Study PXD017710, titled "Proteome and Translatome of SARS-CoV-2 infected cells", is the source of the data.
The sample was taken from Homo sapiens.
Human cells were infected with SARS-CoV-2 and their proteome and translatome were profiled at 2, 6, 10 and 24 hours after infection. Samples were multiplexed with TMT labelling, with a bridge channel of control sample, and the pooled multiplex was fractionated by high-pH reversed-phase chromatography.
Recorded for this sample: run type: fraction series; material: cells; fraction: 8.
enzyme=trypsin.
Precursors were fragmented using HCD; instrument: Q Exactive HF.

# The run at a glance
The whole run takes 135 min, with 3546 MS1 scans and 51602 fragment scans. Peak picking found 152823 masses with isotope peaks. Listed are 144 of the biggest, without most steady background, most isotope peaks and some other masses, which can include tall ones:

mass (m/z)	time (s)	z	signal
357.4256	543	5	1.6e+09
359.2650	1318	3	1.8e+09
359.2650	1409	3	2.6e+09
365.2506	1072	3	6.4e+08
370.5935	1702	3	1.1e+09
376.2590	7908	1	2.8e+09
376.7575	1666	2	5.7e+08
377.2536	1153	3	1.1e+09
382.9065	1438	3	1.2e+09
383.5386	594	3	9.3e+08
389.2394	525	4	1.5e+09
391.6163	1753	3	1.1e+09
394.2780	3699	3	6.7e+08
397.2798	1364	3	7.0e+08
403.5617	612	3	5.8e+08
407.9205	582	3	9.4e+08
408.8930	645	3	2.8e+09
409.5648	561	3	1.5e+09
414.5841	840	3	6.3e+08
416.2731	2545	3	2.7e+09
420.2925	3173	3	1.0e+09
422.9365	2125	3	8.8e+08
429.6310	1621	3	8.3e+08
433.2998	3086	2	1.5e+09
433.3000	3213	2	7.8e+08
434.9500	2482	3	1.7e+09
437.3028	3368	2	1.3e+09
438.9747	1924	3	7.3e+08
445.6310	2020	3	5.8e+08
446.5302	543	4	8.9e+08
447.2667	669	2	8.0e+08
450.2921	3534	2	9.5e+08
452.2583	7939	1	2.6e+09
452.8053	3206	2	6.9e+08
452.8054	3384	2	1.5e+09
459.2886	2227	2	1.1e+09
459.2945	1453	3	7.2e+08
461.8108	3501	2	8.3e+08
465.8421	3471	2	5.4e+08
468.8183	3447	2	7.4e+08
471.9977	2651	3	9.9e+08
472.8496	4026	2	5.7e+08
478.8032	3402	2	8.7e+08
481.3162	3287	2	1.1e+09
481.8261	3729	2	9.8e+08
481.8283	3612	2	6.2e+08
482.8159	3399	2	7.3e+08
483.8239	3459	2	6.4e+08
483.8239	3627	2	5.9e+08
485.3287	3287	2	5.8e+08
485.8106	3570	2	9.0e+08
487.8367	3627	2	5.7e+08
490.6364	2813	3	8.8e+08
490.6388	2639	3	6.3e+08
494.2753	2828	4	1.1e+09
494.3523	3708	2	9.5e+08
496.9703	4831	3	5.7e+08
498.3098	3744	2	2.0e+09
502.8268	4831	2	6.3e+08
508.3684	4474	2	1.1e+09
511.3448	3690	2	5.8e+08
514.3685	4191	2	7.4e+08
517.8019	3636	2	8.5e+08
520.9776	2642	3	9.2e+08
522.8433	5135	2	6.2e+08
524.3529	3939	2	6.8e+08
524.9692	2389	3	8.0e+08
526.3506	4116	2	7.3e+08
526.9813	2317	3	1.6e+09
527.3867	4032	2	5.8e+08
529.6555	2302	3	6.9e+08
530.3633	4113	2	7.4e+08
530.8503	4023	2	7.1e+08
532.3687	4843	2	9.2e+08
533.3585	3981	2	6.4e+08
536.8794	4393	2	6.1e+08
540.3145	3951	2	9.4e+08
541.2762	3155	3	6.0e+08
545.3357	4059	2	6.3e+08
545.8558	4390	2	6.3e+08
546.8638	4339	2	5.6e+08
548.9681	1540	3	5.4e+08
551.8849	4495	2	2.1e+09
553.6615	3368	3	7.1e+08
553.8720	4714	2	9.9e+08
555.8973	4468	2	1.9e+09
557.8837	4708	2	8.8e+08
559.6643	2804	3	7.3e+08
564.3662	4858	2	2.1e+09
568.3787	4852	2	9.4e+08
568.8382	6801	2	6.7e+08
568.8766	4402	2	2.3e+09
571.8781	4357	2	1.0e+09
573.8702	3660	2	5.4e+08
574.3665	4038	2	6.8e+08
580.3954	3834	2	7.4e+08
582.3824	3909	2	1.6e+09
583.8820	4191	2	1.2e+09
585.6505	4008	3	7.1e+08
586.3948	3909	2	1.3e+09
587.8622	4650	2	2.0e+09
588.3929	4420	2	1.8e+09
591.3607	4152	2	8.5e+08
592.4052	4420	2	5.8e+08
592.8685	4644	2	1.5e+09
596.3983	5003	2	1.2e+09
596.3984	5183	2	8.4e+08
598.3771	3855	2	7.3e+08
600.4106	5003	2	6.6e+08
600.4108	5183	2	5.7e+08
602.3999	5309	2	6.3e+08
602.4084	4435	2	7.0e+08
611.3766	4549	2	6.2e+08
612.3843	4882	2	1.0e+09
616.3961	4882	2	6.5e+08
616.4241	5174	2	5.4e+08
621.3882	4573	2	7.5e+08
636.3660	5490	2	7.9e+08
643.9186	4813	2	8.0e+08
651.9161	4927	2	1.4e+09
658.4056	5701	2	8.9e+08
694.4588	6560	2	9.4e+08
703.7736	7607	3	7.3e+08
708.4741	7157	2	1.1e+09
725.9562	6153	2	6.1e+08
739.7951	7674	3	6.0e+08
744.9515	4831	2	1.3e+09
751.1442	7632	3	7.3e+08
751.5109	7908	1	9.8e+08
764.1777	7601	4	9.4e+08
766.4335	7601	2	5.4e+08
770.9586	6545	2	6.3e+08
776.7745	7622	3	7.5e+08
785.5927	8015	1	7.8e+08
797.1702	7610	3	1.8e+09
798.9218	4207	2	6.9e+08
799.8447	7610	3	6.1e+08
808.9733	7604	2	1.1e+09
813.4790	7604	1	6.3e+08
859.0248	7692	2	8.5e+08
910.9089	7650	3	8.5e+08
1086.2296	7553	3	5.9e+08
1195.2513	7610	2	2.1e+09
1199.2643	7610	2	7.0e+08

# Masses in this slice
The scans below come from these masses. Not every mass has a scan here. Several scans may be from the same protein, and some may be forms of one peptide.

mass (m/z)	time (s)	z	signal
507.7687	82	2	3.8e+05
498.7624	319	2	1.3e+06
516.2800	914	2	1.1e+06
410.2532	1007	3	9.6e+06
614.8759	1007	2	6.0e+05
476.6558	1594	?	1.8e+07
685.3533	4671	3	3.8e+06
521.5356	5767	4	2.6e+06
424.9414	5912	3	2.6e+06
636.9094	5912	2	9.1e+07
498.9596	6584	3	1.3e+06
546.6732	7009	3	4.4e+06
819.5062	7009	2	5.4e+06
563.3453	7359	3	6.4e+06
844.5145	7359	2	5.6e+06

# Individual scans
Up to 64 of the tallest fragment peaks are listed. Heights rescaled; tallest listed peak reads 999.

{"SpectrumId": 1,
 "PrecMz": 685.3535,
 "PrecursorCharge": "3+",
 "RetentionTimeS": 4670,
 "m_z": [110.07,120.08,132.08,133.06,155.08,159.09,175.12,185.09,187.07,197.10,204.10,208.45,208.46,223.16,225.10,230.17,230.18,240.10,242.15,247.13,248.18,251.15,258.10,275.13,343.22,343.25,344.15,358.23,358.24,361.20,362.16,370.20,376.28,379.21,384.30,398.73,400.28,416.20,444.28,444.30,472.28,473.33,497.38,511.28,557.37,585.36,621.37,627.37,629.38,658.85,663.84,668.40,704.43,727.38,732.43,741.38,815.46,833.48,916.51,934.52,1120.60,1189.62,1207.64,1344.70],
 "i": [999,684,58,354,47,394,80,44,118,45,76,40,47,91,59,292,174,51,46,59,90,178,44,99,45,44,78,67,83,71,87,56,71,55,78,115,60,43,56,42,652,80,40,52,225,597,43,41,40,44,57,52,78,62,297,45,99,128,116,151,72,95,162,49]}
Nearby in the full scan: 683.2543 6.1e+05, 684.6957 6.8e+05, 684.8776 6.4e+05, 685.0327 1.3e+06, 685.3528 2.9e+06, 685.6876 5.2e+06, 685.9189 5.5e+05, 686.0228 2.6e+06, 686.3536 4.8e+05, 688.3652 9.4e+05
Candidates:
1) [+229.1629]-QNLFTTWSHHLQQAN | near certain
Fragment matches: y1 133.06; y2 204.10; b1 358.23; b2 472.28; b3 585.36; b4 732.43; b5 833.48; b6 934.52; b7 1120.60; b8 1207.64; b9 1344.70; b10++ 741.38; y2-NH3 187.07; b5-H2O 815.46; b6-H2O 916.51; b8-H2O 1189.62; b9-H2O++ 663.84; a2 444.28; a3 557.37; a4 704.43; internal SH-CO 197.10; internal HL-CO 223.16; internal SH 225.10; internal LQ 242.15; internal HH-CO 247.13; internal HL 251.15; internal HH 275.13; internal SHH-H2O 344.15; internal SHH 362.16; internal HLQ 379.21; immonium H 110.07; immonium F 120.08; immonium W 159.09; cleaved tag 230.17

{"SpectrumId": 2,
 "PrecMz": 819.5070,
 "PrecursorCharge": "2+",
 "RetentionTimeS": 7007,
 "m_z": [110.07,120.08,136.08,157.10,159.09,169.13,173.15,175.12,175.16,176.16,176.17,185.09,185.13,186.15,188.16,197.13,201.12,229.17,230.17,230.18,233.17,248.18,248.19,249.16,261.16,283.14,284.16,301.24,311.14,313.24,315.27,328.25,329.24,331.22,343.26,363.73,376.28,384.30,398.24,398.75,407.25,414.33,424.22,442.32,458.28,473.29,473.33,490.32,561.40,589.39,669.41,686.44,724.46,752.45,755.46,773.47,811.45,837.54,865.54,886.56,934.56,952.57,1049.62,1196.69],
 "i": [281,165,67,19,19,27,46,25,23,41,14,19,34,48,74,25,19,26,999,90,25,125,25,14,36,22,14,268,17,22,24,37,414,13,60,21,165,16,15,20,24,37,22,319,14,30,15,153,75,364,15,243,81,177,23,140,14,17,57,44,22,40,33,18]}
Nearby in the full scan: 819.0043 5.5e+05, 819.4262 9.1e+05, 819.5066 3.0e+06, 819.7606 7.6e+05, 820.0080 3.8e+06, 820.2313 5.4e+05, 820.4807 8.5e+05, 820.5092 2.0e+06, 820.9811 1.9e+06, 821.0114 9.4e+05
Candidates:
1) [+229.1629]-VLFYISPVNK[+229.1629] | near certain
Fragment matches: y1 376.28; y2 490.32; y4 686.44; y5 773.47; y6 886.56; y8 1196.69; b1 329.24; b2 442.32; b3 589.39; b4 752.45; b5 865.54; b6 952.57; b7 1049.62; y2-NH3 473.29; y4-NH3 669.41; y5-H2O 755.46; b6-H2O 934.56; a1 301.24; a2 414.33; a3 561.40; a4 724.46; a5 837.54; internal SP-CO 157.10; internal PV-CO 169.13; internal SP 185.09; internal PV 197.13; internal IS 201.12; internal LF-CO 233.17; internal LF 261.16; internal FY-CO 283.14; internal SPV 284.16; internal FY 311.14; internal LFY 424.22; immonium F 120.08; immonium Y 136.08; cleaved tag 230.17

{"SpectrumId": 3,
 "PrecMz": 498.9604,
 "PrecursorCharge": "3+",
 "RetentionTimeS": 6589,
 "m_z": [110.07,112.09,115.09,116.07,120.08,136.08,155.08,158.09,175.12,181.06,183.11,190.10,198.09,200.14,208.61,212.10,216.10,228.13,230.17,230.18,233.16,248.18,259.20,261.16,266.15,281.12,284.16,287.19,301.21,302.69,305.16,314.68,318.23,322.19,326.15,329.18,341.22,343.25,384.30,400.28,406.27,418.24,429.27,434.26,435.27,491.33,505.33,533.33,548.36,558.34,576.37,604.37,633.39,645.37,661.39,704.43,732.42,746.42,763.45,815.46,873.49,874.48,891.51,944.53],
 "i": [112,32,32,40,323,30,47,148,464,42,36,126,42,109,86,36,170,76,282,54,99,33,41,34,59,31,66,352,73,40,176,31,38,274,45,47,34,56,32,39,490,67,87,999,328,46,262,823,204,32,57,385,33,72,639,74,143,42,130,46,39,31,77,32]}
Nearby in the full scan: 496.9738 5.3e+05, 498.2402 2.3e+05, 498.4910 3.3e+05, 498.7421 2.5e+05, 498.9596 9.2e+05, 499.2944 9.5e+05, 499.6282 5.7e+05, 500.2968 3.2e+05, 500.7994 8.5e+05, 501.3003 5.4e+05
Candidates:
1) [+229.1629]-GFVAGATNILFR | near certain
Fragment matches: y1 175.12; y2 322.19; y3 435.27; y4 548.36; y6 763.45; y8 891.51; b1 287.19; b2 434.26; b3 533.33; b4 604.37; b5 661.39; b6 732.42; y1-NH3 158.09; y2-NH3 305.16; y3-NH3 418.24; y5-NH3 645.37; y6-NH3 746.42; y8-H2O 873.49; y8-NH3 874.48; y9-H2O 944.53; b7-H2O 815.46; a1 259.20; a2 406.27; a3 505.33; a4 576.37; a5 633.39; a6 704.43; internal TN-H2O 198.09; internal NI-CO 200.14; internal TN 216.10; internal NI 228.13; internal LF-CO 233.16; internal LF 261.16; internal TNI 329.18; internal NIL 341.22; immonium R-NH3 112.09; immonium F 120.08; cleaved tag 230.17

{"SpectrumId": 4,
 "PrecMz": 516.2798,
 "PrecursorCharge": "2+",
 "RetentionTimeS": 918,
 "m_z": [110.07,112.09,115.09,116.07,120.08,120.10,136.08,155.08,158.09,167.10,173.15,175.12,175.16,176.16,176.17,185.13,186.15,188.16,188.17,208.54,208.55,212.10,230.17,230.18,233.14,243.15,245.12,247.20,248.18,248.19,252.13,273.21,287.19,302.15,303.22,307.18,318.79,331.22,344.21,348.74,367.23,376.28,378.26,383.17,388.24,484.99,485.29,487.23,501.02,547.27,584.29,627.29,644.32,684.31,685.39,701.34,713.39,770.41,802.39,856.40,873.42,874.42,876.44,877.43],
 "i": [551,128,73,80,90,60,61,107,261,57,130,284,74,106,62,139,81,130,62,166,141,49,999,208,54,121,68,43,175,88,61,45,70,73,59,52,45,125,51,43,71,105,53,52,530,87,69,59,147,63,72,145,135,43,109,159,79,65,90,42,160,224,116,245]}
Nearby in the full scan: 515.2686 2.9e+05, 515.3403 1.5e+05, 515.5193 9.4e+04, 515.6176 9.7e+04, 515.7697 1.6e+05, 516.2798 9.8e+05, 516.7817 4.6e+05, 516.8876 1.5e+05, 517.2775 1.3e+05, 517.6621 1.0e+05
Candidates:
1) [+229.1629]-TGPPMGSR | near certain
Fragment matches: y1 175.12; y5 547.27; y6 644.32; y7 701.34; b1 331.22; b2 388.24; b3 485.29; b5 713.39; b6 770.41; y1-NH3 158.09; y2-NH3 245.12; y3-NH3 302.15; y6-NH3 627.29; y7-NH3 684.31; a1 303.22; a5 685.39; internal GPP 252.13; internal GPPM 383.17; immonium R-NH3 112.09; cleaved tag 230.17

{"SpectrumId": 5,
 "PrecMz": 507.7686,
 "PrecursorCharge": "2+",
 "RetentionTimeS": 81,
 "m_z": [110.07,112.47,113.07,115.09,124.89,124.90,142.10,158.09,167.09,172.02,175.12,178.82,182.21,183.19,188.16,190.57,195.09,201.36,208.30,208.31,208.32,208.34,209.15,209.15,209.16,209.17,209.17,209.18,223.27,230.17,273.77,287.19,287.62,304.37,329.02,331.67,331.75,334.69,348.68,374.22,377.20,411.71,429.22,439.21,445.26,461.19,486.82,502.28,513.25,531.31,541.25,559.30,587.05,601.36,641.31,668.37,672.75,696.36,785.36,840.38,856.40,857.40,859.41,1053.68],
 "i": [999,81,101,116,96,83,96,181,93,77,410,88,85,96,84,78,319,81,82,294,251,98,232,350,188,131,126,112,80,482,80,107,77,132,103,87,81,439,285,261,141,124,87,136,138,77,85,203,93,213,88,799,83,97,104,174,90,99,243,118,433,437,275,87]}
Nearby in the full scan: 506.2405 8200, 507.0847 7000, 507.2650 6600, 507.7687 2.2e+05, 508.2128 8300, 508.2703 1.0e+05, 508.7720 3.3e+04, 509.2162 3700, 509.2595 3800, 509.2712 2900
Candidates:
1) [+229.1629]-GSAGGHGSR | near certain
Fragment matches: y1 175.12; y5 513.25; y7 641.31; b1 287.19; b2 374.22; b3 445.26; b4 502.28; b5 559.30; b6 696.36; b6++ 348.68; b7++ 377.20; y1-NH3 158.09; y4-NH3 439.21; b8-H2O++ 411.71; a5 531.31; a6 668.37; immonium H 110.07; cleaved tag 230.17

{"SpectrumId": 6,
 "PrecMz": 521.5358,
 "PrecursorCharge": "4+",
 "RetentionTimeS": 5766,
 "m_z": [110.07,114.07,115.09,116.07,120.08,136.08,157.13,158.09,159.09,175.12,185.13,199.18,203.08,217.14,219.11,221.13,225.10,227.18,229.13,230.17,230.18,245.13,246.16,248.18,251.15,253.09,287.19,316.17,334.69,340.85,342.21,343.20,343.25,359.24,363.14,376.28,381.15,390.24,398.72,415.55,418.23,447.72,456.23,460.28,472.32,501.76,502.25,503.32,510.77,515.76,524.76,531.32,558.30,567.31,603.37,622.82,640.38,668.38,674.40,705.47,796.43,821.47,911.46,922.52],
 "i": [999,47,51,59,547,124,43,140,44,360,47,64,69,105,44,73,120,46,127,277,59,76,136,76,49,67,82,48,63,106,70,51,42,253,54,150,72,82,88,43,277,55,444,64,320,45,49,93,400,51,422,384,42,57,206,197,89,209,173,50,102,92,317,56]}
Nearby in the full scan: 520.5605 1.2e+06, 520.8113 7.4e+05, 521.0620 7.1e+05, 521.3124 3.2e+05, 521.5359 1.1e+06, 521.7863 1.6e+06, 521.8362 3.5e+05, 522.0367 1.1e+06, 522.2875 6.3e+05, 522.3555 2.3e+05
Candidates:
1) [+229.1629]-GMLHQDHITFAMLLAR | near certain
Fragment matches: y1 175.12; y2 246.16; y3 359.24; y4 472.32; y5 603.37; y6 674.40; y7 821.47; y8 922.52; b1 287.19; b2 418.23; b3 531.32; b4 668.38; b4++ 334.69; b5 796.43; b5++ 398.72; b6 911.46; b6++ 456.23; b7++ 524.76; y1-NH3 158.09; y2-NH3 229.13; y3-NH3 342.21; b6-NH3++ 447.72; b7-H2O++ 515.76; b9-H2O++ 622.82; a2 390.24; a3 503.32; a4 640.38; internal LA-CO 157.13; internal LA 185.13; internal LL-CO 199.18; internal AM 203.08; internal ML-CO 217.14; internal FA 219.11; internal DH-CO 225.10; internal LL 227.18; internal ML 245.13; internal LH 251.15; internal DH 253.09; internal AML 316.17; internal HQD 381.15; immonium H 110.07; immonium F 120.08; cleaved tag 230.17

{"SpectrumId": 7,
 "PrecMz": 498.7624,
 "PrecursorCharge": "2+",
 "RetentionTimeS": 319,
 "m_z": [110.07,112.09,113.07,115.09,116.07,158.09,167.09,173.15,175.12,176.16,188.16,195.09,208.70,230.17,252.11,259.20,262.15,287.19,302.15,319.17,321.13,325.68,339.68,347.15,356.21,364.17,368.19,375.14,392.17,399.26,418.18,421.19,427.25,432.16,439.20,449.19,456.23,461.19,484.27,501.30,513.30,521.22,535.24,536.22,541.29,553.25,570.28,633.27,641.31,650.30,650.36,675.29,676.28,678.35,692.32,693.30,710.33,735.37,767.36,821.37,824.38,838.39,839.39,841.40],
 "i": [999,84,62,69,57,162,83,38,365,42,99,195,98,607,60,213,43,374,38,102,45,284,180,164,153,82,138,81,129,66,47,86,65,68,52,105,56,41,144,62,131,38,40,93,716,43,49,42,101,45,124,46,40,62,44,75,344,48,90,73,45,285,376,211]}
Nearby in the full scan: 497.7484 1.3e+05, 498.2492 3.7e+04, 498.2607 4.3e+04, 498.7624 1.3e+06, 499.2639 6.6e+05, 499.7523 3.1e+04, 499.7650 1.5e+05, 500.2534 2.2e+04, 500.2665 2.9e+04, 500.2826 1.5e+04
Relative to scan 5, the neutral mass is about 18.01 Da lighter. The peaks in common include scan 5's b1, y1 and y7. Moved by the same mass: that scan's b2 to 356.21, b3 to 427.25, b4 to 484.27, b5 to 541.29, b6 to 678.35.
Candidates:
1) [+229.1629]-GS[-18.0106]AGGHGSR | very likely
Fragment matches: y1 175.12; y2 262.15; y3 319.17; y4 456.23; y6 570.28; y7 641.31; y8 710.33; b1 287.19; b2 356.21; b3 427.25; b4 484.27; b5 541.29; b6 678.35; b6++ 339.68; b7 735.37; b7++ 368.19; y1-NH3 158.09; y3-NH3 302.15; y4-NH3 439.20; y6-NH3 553.25; y8-H2O 692.32; y8-NH3 693.30; a1 259.20; a3 399.26; a5 513.30; a6 650.36; internal GH-CO 167.09; internal GH 195.09; internal GGH 252.11; immonium H 110.07; immonium R-NH3 112.09; cleaved tag 230.17

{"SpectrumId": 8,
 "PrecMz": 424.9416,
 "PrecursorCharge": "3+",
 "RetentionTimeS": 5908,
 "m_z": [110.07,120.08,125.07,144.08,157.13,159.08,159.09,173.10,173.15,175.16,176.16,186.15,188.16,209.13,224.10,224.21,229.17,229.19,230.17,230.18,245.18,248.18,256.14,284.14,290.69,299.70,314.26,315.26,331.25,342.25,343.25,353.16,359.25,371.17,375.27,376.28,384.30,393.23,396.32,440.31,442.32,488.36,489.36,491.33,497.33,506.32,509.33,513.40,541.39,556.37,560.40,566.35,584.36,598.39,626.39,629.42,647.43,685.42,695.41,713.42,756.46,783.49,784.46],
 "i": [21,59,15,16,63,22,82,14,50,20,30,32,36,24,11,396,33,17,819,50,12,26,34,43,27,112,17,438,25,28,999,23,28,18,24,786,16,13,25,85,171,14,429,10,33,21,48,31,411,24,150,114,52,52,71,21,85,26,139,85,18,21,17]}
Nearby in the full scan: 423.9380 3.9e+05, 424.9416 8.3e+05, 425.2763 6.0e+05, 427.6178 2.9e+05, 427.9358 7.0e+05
Candidates:
1) [+229.1629]-IPWSALK[+229.1629] | near certain
Fragment matches: y1 376.28; y2 489.36; y2++ 245.18; y3 560.40; y4 647.43; b1 343.25; b2 440.31; b3 626.39; b4 713.42; b5 784.46; y1-NH3 359.25; y4-H2O 629.42; b4-H2O 695.41; a1 315.26; a3 598.39; a4 685.42; a5 756.46; internal SA 159.08; internal PW-CO 256.14; internal PW 284.14; internal PWS-H2O 353.16; internal PWS 371.17; immonium W 159.09; cleaved tag 230.17

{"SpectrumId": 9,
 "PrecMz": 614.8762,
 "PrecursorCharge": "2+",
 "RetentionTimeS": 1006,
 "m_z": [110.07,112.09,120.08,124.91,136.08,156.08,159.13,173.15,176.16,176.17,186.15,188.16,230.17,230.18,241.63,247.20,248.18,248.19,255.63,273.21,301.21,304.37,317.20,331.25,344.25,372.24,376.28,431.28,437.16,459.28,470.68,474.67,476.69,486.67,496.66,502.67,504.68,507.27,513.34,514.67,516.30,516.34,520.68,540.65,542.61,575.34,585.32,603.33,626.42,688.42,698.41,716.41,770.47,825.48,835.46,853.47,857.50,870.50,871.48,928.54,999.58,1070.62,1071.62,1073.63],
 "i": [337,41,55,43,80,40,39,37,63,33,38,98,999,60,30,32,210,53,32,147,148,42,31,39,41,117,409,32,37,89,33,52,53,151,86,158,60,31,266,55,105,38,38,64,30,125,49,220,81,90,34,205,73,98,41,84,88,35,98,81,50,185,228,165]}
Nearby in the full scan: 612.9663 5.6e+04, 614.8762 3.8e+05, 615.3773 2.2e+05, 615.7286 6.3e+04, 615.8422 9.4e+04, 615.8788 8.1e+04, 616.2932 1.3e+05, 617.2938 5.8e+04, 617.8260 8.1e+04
Candidates:
1) [+229.1629]-AASGSLHK[+229.1629] | near certain
Fragment matches: y1 376.28; y2 513.34; y3 626.42; y5 770.47; y6 857.50; y7 928.54; b1 301.21; b2 372.24; b3 459.28; b4 516.30; b5 603.33; b6 716.41; b7 853.47; b5-H2O 585.32; b6-H2O 698.41; b7-H2O 835.46; a1 273.21; a2 344.25; a3 431.28; a5 575.34; a6 688.42; a7 825.48; immonium H 110.07; cleaved tag 230.17

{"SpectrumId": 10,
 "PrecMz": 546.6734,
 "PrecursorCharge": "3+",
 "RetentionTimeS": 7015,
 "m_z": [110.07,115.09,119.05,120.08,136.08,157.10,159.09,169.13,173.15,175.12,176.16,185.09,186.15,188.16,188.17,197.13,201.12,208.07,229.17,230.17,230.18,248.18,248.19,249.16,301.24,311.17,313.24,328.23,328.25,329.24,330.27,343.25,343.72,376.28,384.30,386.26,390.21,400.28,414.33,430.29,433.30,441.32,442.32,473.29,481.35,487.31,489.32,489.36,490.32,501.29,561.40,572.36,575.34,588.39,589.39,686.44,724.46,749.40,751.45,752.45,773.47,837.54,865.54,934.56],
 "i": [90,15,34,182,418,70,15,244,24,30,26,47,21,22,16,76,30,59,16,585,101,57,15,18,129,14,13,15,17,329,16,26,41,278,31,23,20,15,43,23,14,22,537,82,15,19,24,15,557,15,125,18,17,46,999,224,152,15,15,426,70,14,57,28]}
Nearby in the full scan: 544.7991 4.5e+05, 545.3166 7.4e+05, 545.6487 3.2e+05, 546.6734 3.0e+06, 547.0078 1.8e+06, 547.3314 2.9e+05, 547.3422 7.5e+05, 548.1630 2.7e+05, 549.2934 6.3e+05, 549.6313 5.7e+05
Same neutral mass as scan 2, at another charge and at about the same time. The peaks in common include scan 2's b2, b3, b4, b5, y1, y2, y4 and y5.
Candidates:
1) [+229.1629]-VLFYISPVNK[+229.1629] | near certain
Fragment matches: y1 376.28; y2 490.32; y4 686.44; y4++ 343.72; y5 773.47; b1 329.24; b2 442.32; b3 589.39; b4 752.45; b5 865.54; y2-NH3 473.29; y3-NH3 572.36; b6-H2O 934.56; a1 301.24; a2 414.33; a3 561.40; a4 724.46; a5 837.54; internal SP-CO 157.10; internal PV-CO 169.13; internal SP 185.09; internal PV 197.13; internal IS 201.12; internal PVN 311.17; immonium F 120.08; immonium Y 136.08; cleaved tag 230.17

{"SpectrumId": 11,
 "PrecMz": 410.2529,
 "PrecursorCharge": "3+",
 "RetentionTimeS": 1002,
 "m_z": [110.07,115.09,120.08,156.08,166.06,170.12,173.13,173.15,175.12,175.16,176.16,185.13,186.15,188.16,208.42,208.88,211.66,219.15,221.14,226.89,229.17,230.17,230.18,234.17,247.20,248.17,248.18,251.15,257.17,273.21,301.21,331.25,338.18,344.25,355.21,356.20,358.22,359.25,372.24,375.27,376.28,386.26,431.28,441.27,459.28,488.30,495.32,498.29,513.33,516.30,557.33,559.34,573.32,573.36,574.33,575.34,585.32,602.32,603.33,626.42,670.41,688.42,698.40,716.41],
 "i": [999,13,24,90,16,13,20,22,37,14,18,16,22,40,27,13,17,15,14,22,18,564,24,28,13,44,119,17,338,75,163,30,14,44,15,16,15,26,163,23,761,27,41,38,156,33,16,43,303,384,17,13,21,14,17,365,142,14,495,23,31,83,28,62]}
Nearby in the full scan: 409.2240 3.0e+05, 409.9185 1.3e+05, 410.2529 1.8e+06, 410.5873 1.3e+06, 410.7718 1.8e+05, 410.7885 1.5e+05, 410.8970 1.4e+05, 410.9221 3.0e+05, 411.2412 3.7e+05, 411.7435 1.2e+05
The same neutral mass as scan 9, at another charge and at about the same time. Shared peaks include that scan's b2, b3, b4, b5, b6, y1, y2 and y3.
Candidates:
1) [+229.1629]-AASGSLHK[+229.1629] | near certain
Fragment matches: y1 376.28; y2 513.33; y2++ 257.17; y3 626.42; b1 301.21; b2 372.24; b3 459.28; b4 516.30; b5 603.33; b6 716.41; y1-NH3 359.25; y2-H2O 495.32; b3-H2O 441.27; b4-H2O 498.29; b5-H2O 585.32; b6-H2O 698.40; a1 273.21; a2 344.25; a3 431.28; a4 488.30; a5 575.34; a6 688.42; internal LH 251.15; internal SLH 338.18; immonium H 110.07; cleaved tag 230.17

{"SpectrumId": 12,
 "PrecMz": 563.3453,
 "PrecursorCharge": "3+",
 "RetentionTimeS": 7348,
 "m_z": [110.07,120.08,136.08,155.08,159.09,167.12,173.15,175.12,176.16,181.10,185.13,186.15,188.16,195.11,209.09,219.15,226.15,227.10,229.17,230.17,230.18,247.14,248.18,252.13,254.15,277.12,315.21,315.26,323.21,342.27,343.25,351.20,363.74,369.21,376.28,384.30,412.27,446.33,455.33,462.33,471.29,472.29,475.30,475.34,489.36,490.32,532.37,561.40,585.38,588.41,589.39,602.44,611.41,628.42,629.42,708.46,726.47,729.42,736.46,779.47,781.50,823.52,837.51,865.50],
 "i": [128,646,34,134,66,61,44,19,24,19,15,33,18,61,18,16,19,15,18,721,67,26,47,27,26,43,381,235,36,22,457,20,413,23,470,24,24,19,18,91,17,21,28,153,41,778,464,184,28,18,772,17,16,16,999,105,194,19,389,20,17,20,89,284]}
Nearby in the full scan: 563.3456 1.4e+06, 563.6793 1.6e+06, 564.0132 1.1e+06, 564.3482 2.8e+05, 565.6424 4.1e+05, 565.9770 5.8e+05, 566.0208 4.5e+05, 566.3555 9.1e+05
Candidates:
1) [+229.1629]-IFVFEPPPGVK[+229.1629] | near certain
Fragment matches: y1 376.28; y2 475.34; y3 532.37; y4 629.42; y4++ 315.21; y5 726.47; y5++ 363.74; y6 823.52; y6++ 412.27; b1 343.25; b2 490.32; b3 589.39; b4 736.46; b5 865.50; y4-H2O 611.41; a1 315.26; a2 462.33; a3 561.40; a4 708.46; a5 837.51; internal PG 155.08; internal PP-CO 167.12; internal PP 195.11; internal EP-H2O 209.09; internal FV-CO 219.15; internal EP 227.10; internal FV 247.14; internal PPG 252.13; internal PGV 254.15; internal FE 277.12; internal PPGV 351.20; immonium F 120.08; cleaved tag 230.17

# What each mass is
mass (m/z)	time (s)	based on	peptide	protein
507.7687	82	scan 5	[+229.1629]-GSAGGHGSR	EIF4H
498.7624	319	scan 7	[+229.1629]-GS[-18.0106]AGGHGSR	EIF4H
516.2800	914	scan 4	[+229.1629]-TGPPMGSR	EIF4H
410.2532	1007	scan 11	[+229.1629]-AASGSLHK[+229.1629]	CBL
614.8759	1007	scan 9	[+229.1629]-AASGSLHK[+229.1629]	CBL
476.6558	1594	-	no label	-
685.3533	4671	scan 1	[+229.1629]-QNLFTTWSHHLQQAN	DYNC1H1
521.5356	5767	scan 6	[+229.1629]-GMLHQDHITFAMLLAR	DYNC1H1
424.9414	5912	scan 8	[+229.1629]-IPWSALK[+229.1629]	DYNC1H1
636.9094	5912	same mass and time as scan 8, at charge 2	[+229.1629]-IPWSALK[+229.1629]	DYNC1H1
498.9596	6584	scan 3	[+229.1629]-GFVAGATNILFR	AVL9
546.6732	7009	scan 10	[+229.1629]-VLFYISPVNK[+229.1629]	AVL9
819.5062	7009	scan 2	[+229.1629]-VLFYISPVNK[+229.1629]	AVL9
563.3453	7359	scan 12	[+229.1629]-IFVFEPPPGVK[+229.1629]	DYNC1H1
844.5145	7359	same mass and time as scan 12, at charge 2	[+229.1629]-IFVFEPPPGVK[+229.1629]	DYNC1H1

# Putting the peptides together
- Scans 1, 6, 8 and 12: 4 peptides of Cytoplasmic dynein 1 heavy chain 1 (DYNC1H1, Q14204). These scans cover residues 3526-3540, 3874-3889, 4144-4154 and 4238-4244 of its 4646 residues.
- Scans 2, 3 and 10: 2 peptides of Late secretory pathway protein AVL9 homolog (AVL9, Q8NBF6). These scans cover residues 204-213 and 428-439 of its 648 residues.
- Scans 4, 5 and 7: 2 peptides of Eukaryotic translation initiation factor 4H (EIF4H, Q15056). These scans cover residues 23-31 and 176-183 of its 248 residues.